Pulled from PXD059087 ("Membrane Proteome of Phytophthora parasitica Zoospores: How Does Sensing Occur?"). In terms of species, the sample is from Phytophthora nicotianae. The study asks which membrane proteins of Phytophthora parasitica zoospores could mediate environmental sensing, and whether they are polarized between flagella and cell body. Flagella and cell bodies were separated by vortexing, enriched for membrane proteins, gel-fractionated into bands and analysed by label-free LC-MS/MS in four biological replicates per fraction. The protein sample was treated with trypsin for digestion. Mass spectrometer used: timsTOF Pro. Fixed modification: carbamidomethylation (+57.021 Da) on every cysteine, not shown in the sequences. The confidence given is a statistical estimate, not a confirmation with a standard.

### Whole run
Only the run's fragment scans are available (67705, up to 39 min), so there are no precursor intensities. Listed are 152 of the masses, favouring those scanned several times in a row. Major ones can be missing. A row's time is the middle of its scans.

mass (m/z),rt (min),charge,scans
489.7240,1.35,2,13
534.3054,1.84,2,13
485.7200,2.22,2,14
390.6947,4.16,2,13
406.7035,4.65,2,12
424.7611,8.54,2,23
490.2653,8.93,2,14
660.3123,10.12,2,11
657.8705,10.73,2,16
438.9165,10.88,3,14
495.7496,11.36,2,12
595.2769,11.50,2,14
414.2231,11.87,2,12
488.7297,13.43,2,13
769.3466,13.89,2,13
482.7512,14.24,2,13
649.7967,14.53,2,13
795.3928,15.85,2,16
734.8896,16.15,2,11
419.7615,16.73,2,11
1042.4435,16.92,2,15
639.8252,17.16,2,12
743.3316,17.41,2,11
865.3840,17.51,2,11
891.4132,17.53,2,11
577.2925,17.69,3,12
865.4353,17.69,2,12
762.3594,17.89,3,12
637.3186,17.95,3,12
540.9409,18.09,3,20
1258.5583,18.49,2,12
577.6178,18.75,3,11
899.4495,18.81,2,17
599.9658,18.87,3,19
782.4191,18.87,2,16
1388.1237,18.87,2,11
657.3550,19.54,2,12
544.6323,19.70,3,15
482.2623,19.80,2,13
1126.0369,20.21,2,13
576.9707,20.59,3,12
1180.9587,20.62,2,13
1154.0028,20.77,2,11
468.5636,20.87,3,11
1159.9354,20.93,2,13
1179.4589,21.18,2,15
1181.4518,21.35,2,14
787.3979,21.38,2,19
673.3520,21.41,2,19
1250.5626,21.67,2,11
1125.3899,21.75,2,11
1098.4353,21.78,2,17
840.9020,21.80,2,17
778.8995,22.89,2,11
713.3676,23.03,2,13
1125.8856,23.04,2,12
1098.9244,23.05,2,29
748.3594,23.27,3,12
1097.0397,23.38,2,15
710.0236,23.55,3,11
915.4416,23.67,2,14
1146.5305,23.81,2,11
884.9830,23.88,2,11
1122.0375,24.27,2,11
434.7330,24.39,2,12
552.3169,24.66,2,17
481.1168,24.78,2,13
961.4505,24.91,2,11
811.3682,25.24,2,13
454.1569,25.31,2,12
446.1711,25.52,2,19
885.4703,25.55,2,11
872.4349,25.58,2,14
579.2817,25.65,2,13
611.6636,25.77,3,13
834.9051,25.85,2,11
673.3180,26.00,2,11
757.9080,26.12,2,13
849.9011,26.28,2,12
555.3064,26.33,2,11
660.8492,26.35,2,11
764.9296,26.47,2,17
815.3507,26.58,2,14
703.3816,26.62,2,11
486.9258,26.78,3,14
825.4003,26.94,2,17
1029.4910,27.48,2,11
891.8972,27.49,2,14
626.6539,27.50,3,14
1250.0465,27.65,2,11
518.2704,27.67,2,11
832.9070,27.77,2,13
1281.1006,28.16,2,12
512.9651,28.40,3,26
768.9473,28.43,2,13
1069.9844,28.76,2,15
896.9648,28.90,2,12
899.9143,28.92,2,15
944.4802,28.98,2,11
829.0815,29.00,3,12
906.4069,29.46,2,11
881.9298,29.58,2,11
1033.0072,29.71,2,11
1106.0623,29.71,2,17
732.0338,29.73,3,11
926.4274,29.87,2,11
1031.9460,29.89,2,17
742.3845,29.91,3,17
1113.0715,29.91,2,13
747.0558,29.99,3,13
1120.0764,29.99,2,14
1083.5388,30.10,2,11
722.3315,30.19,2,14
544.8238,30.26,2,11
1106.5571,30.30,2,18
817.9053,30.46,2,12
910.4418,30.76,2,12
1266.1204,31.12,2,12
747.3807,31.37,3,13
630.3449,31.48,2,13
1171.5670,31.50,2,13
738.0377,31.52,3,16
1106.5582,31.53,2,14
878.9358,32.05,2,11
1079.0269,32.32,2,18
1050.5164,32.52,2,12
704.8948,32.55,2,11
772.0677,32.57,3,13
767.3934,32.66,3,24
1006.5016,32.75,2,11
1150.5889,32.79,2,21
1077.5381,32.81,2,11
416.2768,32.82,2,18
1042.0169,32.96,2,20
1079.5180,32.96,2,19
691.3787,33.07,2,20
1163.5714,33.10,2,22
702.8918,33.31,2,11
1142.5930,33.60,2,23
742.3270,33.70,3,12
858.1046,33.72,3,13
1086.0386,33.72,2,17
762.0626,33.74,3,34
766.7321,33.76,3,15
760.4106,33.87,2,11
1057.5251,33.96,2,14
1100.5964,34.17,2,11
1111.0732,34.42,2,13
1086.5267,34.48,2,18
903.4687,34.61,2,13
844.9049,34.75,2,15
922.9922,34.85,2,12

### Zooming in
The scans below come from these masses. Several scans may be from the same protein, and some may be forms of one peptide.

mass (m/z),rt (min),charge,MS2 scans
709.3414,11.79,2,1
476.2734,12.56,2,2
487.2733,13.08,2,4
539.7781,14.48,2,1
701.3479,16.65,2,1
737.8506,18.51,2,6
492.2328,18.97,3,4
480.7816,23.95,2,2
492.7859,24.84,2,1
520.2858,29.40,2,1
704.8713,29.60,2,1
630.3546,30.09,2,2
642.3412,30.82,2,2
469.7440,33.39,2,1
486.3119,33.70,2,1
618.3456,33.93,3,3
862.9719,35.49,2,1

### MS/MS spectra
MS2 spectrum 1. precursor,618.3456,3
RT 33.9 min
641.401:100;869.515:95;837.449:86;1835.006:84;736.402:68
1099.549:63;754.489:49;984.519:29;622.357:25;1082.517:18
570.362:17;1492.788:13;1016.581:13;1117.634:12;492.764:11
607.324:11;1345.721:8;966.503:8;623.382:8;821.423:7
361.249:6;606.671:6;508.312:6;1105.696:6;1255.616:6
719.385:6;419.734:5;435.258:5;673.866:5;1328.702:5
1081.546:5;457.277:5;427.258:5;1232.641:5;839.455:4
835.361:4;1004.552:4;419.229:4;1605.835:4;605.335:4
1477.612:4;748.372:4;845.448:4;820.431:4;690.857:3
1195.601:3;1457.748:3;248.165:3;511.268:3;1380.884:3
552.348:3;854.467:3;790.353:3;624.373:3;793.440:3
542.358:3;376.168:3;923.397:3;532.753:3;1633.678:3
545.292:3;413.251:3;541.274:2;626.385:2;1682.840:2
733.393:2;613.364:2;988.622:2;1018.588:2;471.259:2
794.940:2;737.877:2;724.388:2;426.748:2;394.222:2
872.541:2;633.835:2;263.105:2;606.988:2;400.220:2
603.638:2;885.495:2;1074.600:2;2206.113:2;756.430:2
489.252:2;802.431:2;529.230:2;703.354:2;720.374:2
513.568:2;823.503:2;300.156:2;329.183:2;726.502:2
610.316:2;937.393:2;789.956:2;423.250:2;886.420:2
Explained peaks:
mz,ion
248.165,y2
361.249,y3
508.312,y4
622.357,y5
736.402,y6
837.449,y7
419.229,y7²⁺
984.519,y8
492.764,y8²⁺
1099.549,y9
457.277,b4
570.362,b5
641.401,b6
754.489,b7
869.515,b8
435.258,b8²⁺
1016.581,b9
1117.634,b10
1345.721,b12
1492.788,b13
605.335,y5-NH3
719.385,y6-NH3
820.431,y7-NH3
966.503,y8-H2O
1081.546,y9-H2O
1082.517,y9-NH3
541.274,y9-H2O²⁺
1195.601,y10-NH3
854.467,y15-NH3²⁺
552.348,b5-H2O
623.382,b6-H2O
624.373,b6-NH3
426.748,b8-NH3²⁺
607.324,b11-H2O²⁺
1328.702,b12-NH3
845.448,b15-NH3²⁺
263.105,internal DF
300.156,internal AID
329.183,internal LNT
400.220,internal NTLA
Possible peptides:
- KLNTLAIDFTNNFITK: 99%
From: ATP synthase subunit alpha (atp1, A0A222AK68)

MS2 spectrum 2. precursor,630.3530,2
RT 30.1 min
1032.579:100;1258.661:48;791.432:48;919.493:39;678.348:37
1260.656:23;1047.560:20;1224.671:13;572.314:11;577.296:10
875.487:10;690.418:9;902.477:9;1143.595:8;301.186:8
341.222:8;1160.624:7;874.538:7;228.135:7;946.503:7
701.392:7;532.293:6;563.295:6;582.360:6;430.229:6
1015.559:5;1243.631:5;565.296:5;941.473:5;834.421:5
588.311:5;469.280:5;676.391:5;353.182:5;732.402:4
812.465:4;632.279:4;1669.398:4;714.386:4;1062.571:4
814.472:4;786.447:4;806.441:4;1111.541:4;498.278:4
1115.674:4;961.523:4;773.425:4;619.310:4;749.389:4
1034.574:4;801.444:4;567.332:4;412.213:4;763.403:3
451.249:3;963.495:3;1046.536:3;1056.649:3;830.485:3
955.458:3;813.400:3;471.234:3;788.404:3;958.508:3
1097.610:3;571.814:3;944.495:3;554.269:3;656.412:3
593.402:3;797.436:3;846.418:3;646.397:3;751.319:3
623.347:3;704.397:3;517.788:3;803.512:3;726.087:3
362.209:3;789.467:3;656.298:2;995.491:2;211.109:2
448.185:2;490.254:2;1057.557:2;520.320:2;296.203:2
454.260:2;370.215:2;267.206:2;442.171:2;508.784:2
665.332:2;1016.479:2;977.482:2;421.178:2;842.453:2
Explained peaks:
mz,ion
301.186,y3
430.229,y4
577.296,y5
678.348,y6
791.432,y7
919.493,y8
1032.579,y9
1160.624,y10
228.135,b2
341.222,b3
469.280,b4
582.360,b5
830.485,b7
412.213,y4-H2O
773.425,y7-H2O
902.477,y8-NH3
451.249,y8-H2O²⁺
1015.559,y9-NH3
1143.595,y10-NH3
571.814,y10-H2O²⁺
572.314,y10-NH3²⁺
211.109,b2-NH3
812.465,b7-H2O
362.209,internal LTF
Possible peptides:
- VQLQLTFEPGK: 99%
From: Uncharacterized protein (L914_08276, W2J491)

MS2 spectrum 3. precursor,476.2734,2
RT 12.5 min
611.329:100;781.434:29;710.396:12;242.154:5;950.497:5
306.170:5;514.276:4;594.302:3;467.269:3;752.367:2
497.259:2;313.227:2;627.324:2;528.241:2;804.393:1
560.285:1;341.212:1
Explained peaks:
mz,ion
514.276,y4
611.329,y5
306.170,y5²⁺
710.396,y6
781.434,y7
242.154,b3
594.302,y5-NH3
467.269,parent-H2O²⁺
Possible peptides:
- GLAVPQNPR: 99%
From: Myosin motor domain-containing protein (L916_09331, W2J0K3)

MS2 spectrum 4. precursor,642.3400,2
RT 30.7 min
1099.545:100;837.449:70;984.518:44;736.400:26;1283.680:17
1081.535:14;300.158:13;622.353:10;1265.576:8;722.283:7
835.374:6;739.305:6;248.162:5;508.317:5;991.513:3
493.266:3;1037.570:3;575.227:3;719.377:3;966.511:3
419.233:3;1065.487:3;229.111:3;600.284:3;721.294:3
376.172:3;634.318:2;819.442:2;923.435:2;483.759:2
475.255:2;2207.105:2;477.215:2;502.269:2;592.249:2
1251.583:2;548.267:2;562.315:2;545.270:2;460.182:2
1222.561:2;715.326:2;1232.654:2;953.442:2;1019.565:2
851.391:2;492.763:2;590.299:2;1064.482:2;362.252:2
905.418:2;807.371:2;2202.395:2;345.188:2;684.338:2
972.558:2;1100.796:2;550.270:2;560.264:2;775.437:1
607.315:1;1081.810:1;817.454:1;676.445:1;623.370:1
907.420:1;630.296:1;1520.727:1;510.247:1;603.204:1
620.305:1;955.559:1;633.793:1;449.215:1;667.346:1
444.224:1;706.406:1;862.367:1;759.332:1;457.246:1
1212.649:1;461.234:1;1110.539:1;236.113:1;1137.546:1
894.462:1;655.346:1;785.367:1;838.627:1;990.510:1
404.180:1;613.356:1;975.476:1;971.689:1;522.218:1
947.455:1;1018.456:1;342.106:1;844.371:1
Compared with scan 1, the neutral mass is about 569.35 Da lighter. The peaks in common include that scan's y4, y5, y6, y7, y7²⁺, y8, y8²⁺ and y9. Shifted by that mass: scan 1's b8 to 300.158 (b3 here), b13 to 923.435 (b8 here).
Explained peaks:
mz,ion
248.162,y2
508.317,y4
622.353,y5
736.400,y6
837.449,y7
419.233,y7²⁺
984.518,y8
492.763,y8²⁺
1099.545,y9
550.270,y9²⁺
1212.649,y10
300.158,b3
548.267,b5
923.435,b8
1137.546,b10
719.377,y6-NH3
819.442,y7-H2O
966.511,y8-H2O
483.759,y8-H2O²⁺
1081.535,y9-H2O
759.332,b7-NH3
905.418,b8-H2O
Possible peptides:
- AIDFTNNFITK: 99%
From: ATP synthase subunit alpha (atp1, A0A222AK68)

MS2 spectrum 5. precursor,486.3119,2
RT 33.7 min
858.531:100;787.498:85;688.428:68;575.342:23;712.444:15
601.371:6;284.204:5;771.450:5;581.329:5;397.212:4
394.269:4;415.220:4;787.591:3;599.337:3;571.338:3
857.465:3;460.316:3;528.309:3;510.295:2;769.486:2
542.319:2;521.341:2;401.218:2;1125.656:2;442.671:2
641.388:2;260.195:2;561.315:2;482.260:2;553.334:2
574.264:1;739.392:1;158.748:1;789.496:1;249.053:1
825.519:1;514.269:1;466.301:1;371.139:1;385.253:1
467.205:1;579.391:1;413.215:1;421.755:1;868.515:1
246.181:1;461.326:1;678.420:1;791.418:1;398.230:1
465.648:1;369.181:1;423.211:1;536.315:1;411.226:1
Explained peaks:
mz,ion
260.195,y2
460.316,y4
575.342,y5
688.428,y6
787.498,y7
858.531,y8
599.337,b6
825.519,b8
769.486,y7-H2O
581.329,b6-H2O
415.220,internal VLDS
Possible peptides:
- IAVLDSILK: 99%
From: Myosin motor domain-containing protein (L916_09331, W2J0K3)

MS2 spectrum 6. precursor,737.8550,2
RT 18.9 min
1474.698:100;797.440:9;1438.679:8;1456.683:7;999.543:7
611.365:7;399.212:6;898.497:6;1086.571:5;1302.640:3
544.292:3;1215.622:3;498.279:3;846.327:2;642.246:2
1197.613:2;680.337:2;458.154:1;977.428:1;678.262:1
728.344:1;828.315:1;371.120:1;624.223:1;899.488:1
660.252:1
Explained peaks:
mz,ion
399.212,y3
498.279,y4
611.365,y5
797.440,y6
898.497,y7
999.543,y8
1086.571,y9
1215.622,y10
1302.640,y11
680.337,y12²⁺
678.262,b7
977.428,b9
1197.613,y10-H2O
371.120,b4-H2O
458.154,b5-H2O
660.252,b7-H2O
846.327,b8-H2O
1474.698,parent
Possible peptides:
- DGSESTTWLVSHR: 99%
From: Myosin motor domain-containing protein (L916_09331, W2J0K3)

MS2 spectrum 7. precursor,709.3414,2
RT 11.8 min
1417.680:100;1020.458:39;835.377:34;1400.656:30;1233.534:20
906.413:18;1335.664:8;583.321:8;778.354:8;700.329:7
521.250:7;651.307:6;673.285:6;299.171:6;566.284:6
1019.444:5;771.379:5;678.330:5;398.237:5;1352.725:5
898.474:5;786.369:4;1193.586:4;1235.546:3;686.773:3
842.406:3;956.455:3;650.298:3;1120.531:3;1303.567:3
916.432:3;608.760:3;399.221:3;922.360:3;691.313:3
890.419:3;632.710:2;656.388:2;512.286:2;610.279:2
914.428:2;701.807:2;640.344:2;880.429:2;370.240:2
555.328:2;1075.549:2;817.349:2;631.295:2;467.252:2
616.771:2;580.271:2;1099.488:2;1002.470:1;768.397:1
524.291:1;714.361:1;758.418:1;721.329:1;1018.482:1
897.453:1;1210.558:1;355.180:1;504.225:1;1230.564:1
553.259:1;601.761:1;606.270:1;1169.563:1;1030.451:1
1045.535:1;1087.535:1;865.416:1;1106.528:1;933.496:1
Explained peaks:
mz,ion
521.250,y5
650.298,y6
721.329,y7
778.354,y8
835.377,y9
906.413,y10
1020.458,y11
299.171,b3
398.237,b4
512.286,b5
583.321,b6
640.344,b7
768.397,b9
897.453,b10
504.225,y5-NH3
771.379,y9-CH4SO
817.349,y9-H2O
956.455,y11-CH4SO
1169.563,y13-CH4SO
566.284,b6-NH3
880.429,b10-NH3
555.328,a6
700.329,parent-H2O²⁺
Possible peptides:
- ALNVNAGGAEGM(ox)AAR: 90%
From: Myosin motor domain-containing protein (L916_09331, W2J0K3)

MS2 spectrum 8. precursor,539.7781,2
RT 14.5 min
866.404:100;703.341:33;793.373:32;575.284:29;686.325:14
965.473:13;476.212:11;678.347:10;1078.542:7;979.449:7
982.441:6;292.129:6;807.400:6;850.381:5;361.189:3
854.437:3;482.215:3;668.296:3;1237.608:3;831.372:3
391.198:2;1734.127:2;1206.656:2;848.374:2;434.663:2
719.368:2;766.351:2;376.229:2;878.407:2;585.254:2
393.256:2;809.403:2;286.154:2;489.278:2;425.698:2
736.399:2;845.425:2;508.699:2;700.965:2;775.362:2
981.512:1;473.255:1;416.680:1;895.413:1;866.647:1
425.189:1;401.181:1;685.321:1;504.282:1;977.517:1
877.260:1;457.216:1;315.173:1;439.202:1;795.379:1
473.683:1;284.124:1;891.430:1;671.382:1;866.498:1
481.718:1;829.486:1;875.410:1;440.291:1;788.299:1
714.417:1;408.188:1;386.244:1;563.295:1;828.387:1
Explained peaks:
mz,ion
361.189,y3
476.212,y4
575.284,y5
703.341,y6
866.404,y7
965.473,y8
376.229,b3
504.282,b4
286.154,y2-H2O
685.321,y6-H2O
686.325,y6-NH3
425.189,y7-NH3²⁺
292.129,internal YQ
391.198,internal VYQ
Possible peptides:
- LVYQVDGER: 99%
From: Myosin motor domain-containing protein (L916_09331, W2J0K3)

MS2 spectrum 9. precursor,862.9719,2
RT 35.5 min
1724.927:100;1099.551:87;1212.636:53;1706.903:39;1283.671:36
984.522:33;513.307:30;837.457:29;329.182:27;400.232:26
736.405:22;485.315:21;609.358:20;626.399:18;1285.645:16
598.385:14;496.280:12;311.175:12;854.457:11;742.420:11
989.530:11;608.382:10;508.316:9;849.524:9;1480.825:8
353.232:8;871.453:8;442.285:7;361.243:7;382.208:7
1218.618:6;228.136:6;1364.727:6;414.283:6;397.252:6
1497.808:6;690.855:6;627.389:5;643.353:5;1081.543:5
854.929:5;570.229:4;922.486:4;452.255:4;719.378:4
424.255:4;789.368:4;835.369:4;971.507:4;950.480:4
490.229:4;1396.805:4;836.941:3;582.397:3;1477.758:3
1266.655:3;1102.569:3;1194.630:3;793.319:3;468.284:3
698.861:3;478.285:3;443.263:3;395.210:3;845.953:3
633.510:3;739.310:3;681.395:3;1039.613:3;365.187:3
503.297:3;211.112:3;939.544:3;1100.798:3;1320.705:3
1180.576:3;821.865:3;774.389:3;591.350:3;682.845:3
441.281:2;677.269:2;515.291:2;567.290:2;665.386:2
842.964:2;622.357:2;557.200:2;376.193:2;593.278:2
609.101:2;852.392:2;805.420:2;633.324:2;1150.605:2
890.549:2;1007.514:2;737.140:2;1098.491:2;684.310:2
Compared with scan 1, this peptide measures about 128.09 Da lighter. Shared peaks include scan 1's y3, y4, y5, y6, y7, y8 and y9. Moved by the same mass: scan 1's b4 to 329.182 (b3 here), b6 to 513.307 (b5 here), b10 to 989.530 (b9 here).
Explained peaks:
mz,ion
361.243,y3
508.316,y4
622.357,y5
736.405,y6
837.457,y7
984.522,y8
1099.551,y9
1212.636,y10
1283.671,y11
1497.808,y13
228.136,b2
329.182,b3
513.307,b5
989.530,b9
719.378,y6-NH3
1081.543,y9-H2O
1194.630,y10-H2O
1266.655,y11-NH3
211.112,b2-NH3
311.175,b3-H2O
424.255,b4-H2O
496.280,b5-NH3
608.382,b6-H2O
485.315,a5
854.457,parent-NH3²⁺
1724.927,parent
Possible peptides:
- LNTLAIDFTNNFITK: 99%
From: ATP synthase subunit alpha (atp1, A0A222AK68)

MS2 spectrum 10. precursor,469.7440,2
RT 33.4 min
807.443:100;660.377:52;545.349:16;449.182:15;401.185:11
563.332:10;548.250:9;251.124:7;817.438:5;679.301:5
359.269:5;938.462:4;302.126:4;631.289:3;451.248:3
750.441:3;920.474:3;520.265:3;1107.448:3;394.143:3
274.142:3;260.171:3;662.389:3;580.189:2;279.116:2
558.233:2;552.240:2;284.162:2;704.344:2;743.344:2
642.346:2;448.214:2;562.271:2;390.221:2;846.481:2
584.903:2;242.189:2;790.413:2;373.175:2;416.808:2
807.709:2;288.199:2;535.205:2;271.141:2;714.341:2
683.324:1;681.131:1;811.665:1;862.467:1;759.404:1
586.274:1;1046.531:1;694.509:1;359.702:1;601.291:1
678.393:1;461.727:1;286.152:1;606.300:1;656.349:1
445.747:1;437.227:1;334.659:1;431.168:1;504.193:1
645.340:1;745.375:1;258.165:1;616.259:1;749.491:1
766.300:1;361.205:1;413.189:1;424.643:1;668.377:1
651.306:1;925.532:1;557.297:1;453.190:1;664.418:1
Explained peaks:
mz,ion
359.269,y3
545.349,y4
660.377,y5
807.443,y6
279.116,b2
394.143,b3
679.301,b5
242.189,y2-H2O
790.413,y6-NH3
251.124,a2
651.306,a5
401.185,internal DWV
449.182,internal FDW
Possible peptides:
- MFDWVIK: 99%
From: Myosin motor domain-containing protein (L916_09331, W2J0K3)

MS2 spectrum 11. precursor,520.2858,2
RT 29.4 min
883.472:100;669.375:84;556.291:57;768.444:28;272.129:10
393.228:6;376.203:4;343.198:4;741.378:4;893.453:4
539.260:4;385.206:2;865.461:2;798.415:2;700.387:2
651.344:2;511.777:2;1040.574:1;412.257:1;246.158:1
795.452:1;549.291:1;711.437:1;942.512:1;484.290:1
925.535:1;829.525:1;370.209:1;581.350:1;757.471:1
Explained peaks:
mz,ion
246.158,y2
393.228,y3
556.291,y4
669.375,y5
768.444,y6
883.472,y7
272.129,b3
865.461,b8
376.203,y3-NH3
539.260,y4-NH3
511.777,parent-NH3²⁺
Possible peptides:
- GVDVIYFAR: 99%
From: Uncharacterized protein (L914_08276, W2J491)

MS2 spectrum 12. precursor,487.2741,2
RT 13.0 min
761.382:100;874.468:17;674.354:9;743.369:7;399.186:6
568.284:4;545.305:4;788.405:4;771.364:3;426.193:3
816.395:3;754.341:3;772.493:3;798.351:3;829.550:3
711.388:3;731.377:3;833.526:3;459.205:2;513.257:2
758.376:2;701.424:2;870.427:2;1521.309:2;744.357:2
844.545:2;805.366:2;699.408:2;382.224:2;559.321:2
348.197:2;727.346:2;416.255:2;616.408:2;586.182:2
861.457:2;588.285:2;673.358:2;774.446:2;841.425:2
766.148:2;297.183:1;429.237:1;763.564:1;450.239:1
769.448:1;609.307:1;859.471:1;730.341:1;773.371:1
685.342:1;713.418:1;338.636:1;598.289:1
Explained peaks:
mz,ion
545.305,y4
674.354,y5
761.382,y6
874.468,y7
429.237,b4
743.369,y6-H2O
744.357,y6-NH3
Possible peptides:
- VLSEELQR: 99%
From: Kinesin-like protein (AM587_10007773, A0A0W8D1E4)

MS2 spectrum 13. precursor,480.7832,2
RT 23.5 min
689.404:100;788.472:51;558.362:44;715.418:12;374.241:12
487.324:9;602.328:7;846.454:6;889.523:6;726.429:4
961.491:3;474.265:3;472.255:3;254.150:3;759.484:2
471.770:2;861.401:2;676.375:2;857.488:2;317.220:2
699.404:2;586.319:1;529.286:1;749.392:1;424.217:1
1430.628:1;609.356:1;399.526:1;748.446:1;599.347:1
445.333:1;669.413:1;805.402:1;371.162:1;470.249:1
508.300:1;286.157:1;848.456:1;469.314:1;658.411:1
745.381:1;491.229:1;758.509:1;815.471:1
Explained peaks:
mz,ion
317.220,y3
374.241,y4
487.324,y5
558.362,y6
689.404,y7
788.472,y8
889.523,y9
254.150,b3-H2O
Possible peptides:
- ATVMAIGGLK: 99%
From: Myosin motor domain-containing protein (L916_09331, W2J0K3)

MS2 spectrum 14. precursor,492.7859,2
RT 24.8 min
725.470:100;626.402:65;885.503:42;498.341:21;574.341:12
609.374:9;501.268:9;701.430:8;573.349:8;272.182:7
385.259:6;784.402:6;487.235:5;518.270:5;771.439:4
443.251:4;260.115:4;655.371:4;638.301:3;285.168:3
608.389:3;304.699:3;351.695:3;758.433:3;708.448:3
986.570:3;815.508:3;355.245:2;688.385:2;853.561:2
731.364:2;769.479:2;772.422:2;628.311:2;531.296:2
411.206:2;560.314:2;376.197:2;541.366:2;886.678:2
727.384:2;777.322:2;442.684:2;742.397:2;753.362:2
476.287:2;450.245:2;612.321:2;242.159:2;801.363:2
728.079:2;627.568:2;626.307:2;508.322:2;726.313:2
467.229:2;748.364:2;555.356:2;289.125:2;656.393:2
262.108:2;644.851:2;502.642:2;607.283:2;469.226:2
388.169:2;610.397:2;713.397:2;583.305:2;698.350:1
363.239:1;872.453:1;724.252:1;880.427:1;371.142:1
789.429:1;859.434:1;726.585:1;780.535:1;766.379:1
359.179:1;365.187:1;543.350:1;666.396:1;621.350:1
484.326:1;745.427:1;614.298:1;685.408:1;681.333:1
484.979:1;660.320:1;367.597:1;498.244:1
Explained peaks:
mz,ion
385.259,y3
498.341,y4
626.402,y5
725.470,y6
363.239,y6²⁺
885.503,y7
443.251,y7²⁺
359.179,b3
487.235,b4
713.397,b6
609.374,y5-NH3
708.448,y6-NH3
469.226,b4-H2O
685.408,a6
388.169,internal CVQ
Possible peptides:
- VCVQLLPR: 99%
From: Myosin motor domain-containing protein (L916_09331, W2J0K3)

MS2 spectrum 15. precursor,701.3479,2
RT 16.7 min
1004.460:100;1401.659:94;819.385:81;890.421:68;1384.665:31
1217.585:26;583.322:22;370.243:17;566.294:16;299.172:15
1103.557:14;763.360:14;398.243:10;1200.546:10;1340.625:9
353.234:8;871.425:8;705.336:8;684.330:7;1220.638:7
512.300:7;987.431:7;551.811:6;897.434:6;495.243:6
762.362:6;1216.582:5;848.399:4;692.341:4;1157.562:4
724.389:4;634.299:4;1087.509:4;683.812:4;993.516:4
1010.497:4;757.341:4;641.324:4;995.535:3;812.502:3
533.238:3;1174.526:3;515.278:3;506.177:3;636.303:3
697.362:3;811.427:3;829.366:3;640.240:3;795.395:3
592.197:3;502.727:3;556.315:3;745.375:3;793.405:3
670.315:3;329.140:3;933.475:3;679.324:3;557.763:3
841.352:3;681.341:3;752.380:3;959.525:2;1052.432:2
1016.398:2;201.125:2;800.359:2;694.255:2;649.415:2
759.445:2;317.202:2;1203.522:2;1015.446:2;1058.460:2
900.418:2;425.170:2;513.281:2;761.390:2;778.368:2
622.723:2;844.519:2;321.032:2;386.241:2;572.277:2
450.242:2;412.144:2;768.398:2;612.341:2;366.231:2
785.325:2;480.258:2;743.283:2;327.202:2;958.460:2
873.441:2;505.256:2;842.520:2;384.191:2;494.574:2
Against scan 7, this peptide measures about 15.99 Da lighter. Recurring here: that scan's b3, b4, b6, b9 and b10. Moved by the same mass: that scan's y5 to 505.256, y6 to 634.299, y7 to 705.336, y8 to 762.362, y9 to 819.385.
Explained peaks:
mz,ion
505.256,y5
634.299,y6
705.336,y7
762.362,y8
819.385,y9
890.421,y10
1004.460,y11
502.727,y11²⁺
1217.585,y13
299.172,b3
398.243,b4
583.322,b6
697.362,b8
768.398,b9
897.434,b10
987.431,y11-NH3
1200.546,y13-NH3
566.294,b6-NH3
370.243,a4
692.341,parent-H2O²⁺
327.202,internal LNV
Possible peptides:
- ALNVNAGGAEGMAAR: 99%
From: Myosin motor domain-containing protein (L916_09331, W2J0K3)

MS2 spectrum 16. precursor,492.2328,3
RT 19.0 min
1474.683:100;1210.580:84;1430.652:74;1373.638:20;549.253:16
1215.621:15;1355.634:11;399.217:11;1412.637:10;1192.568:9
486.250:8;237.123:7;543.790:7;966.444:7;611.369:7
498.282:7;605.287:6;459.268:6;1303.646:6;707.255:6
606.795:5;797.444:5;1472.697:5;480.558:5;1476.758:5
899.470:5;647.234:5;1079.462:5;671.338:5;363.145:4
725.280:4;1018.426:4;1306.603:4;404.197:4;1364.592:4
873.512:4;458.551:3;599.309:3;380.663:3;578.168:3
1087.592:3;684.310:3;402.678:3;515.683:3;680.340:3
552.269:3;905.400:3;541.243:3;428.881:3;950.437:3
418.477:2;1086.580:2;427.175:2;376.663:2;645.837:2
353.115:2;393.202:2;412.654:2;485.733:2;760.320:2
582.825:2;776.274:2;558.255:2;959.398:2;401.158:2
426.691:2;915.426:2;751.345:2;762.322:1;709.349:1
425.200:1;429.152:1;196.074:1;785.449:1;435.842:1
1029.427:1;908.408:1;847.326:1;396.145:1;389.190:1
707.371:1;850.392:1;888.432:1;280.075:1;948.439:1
The same neutral mass as scan 6, at another charge and at about the same time. The peaks in common include scan 6's y3, y4, y5, y6, y9, y10 and y12²⁺.
Explained peaks:
mz,ion
399.217,y3
498.282,y4
611.369,y5
797.444,y6
1086.580,y9
543.790,y9²⁺
1215.621,y10
680.340,y12²⁺
599.309,y10-H2O²⁺
671.338,y12-H2O²⁺
1087.592,y9+i
Possible peptides:
- DGSESTTWLVSHR: 90%
From: Myosin motor domain-containing protein (L916_09331, W2J0K3)

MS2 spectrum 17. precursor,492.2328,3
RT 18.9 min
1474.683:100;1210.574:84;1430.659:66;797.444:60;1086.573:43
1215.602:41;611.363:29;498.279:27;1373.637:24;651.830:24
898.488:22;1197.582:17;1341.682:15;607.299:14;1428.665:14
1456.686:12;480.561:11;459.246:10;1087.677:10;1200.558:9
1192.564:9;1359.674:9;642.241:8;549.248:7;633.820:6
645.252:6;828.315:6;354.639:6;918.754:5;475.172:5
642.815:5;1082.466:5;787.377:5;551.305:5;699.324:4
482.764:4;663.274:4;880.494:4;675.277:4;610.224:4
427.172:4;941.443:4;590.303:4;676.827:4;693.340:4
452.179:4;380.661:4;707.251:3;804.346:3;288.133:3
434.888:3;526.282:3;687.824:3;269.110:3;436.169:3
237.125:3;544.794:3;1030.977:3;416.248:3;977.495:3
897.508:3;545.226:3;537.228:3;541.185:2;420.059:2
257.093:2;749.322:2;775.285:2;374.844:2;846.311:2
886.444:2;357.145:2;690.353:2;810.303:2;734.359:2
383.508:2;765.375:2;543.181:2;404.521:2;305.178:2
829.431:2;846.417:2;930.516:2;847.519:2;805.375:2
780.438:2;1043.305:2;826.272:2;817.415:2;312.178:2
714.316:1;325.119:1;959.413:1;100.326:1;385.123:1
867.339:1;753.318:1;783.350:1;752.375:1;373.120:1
The same precursor as scan 16 and at about the same time. Shared peaks include that scan's y4, y5, y6, y9 and y10.
Explained peaks:
mz,ion
312.178,y2
498.279,y4
611.363,y5
797.444,y6
898.488,y7
1086.573,y9
1215.602,y10
651.830,y11²⁺
434.888,y11³⁺
1359.674,y12
642.815,y11-H2O²⁺
959.413,b9-H2O
Possible peptides:
- DGSESTTWLVSHR: 90%
From: Myosin motor domain-containing protein (L916_09331, W2J0K3)

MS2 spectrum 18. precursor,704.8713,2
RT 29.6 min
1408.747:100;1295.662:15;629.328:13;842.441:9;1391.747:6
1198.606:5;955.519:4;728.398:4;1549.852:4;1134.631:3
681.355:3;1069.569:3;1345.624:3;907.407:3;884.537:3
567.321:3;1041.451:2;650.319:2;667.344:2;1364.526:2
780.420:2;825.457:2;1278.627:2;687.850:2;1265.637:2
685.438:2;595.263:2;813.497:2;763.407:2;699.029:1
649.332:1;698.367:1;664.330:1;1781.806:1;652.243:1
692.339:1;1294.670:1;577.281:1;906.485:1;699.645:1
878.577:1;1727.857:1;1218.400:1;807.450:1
Explained peaks:
mz,ion
629.328,y5
728.398,y6
842.441,y7
955.519,y8
1069.569,y9
1198.606,y10
1295.662,y11
567.321,b5
681.355,b6
780.420,b7
1278.627,y11-NH3
664.330,b6-NH3
763.407,b7-NH3
1408.747,parent
667.344,internal PENLNV
Possible peptides:
- LPENLNVPELDR: 90%
From: Myosin motor domain-containing protein (L916_09331, W2J0K3)
Probably co-isolated: ICSYAQGLNLIR, charge 2, m/z 704.38; its peaks: y6 685.438, y7 813.497, y8 884.537, y10 1134.631, y11 1294.670

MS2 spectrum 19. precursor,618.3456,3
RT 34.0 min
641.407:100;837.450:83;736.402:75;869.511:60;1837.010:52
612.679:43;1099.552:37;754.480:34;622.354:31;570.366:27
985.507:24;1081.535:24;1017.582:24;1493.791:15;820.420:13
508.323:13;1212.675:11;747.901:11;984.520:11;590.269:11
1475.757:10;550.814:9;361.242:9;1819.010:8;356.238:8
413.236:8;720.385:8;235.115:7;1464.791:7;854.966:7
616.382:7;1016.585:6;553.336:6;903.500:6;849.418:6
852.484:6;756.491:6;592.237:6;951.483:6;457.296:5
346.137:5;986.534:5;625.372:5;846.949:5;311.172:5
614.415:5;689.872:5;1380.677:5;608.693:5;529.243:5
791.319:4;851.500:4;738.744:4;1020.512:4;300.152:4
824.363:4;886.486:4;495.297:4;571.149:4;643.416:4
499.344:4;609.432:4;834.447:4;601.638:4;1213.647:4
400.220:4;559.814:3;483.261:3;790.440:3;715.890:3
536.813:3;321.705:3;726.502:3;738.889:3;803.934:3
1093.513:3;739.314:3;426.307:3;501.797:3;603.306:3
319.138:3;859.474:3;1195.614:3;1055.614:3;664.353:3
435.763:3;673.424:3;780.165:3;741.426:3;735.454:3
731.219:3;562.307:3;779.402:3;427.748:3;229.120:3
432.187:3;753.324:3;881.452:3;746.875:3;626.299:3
The same precursor as scan 1 and at about the same time. The peaks in common include scan 1's b9, y3, y4, y5, y6, y7, y8 and y9.
Explained peaks:
mz,ion
361.242,y3
508.323,y4
622.354,y5
736.402,y6
837.450,y7
984.520,y8
1099.552,y9
570.366,b5
641.407,b6
754.480,b7
869.511,b8
1016.585,b9
820.420,y7-NH3
1081.535,y9-H2O
1195.614,y10-NH3
689.872,y12-H2O²⁺
553.336,b5-NH3
851.500,b8-H2O
852.484,b8-NH3
1213.647,b11-H2O
664.353,b12-H2O²⁺
1475.757,b13-NH3
612.679,parent-NH3³⁺
229.120,internal ID
400.220,internal NTLA
Possible peptides:
- KLNTLAIDFTNNFITK: 99%
From: ATP synthase subunit alpha (atp1, A0A222AK68)

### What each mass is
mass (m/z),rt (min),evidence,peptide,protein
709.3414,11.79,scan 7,ALNVNAGGAEGM(ox)AAR,Myosin motor domain-containing protein (W2J0K3)
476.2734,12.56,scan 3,GLAVPQNPR,Myosin motor domain-containing protein (W2J0K3)
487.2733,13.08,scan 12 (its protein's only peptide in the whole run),VLSEELQR,Kinesin-like protein (A0A0W8D1E4) (rests on one peptide)
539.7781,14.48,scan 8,LVYQVDGER,Myosin motor domain-containing protein (W2J0K3)
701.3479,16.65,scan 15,ALNVNAGGAEGMAAR,Myosin motor domain-containing protein (W2J0K3)
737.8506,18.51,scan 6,DGSESTTWLVSHR,Myosin motor domain-containing protein (W2J0K3)
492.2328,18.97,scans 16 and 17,DGSESTTWLVSHR,Myosin motor domain-containing protein (W2J0K3)
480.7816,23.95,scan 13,ATVMAIGGLK,Myosin motor domain-containing protein (W2J0K3)
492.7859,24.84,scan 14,VCVQLLPR,Myosin motor domain-containing protein (W2J0K3)
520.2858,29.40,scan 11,GVDVIYFAR,Uncharacterized protein (W2J491)
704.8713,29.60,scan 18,LPENLNVPELDR,Myosin motor domain-containing protein (W2J0K3)
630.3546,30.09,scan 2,VQLQLTFEPGK,Uncharacterized protein (W2J491)
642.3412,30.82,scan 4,AIDFTNNFITK,atp1
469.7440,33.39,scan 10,MFDWVIK,Myosin motor domain-containing protein (W2J0K3)
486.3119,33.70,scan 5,IAVLDSILK,Myosin motor domain-containing protein (W2J0K3)
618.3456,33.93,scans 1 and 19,KLNTLAIDFTNNFITK,atp1
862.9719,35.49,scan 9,LNTLAIDFTNNFITK,atp1

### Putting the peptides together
- Scans 1, 4, 9 and 19: 3 peptides of ATP synthase subunit alpha (atp1, A0A222AK68). These scans cover residues 494-509 of its 509 residues.
- Scans 2 and 11: 2 peptides of Uncharacterized protein (L914_08276, W2J491). These scans cover residues 37-47 and 120-128 of its 138 residues.
- Scans 3, 5, 6, 7, 8, 10, 13, 14, 15, 16, 17 and 18: 9 peptides of Myosin motor domain-containing protein (L916_09331, W2J0K3). These scans cover residues 41-50, 66-74, 279-287, 446-452, 771-779, 1205-1217, 1284-1295, 1327-1341 and 1392-1399 of its 1474 residues.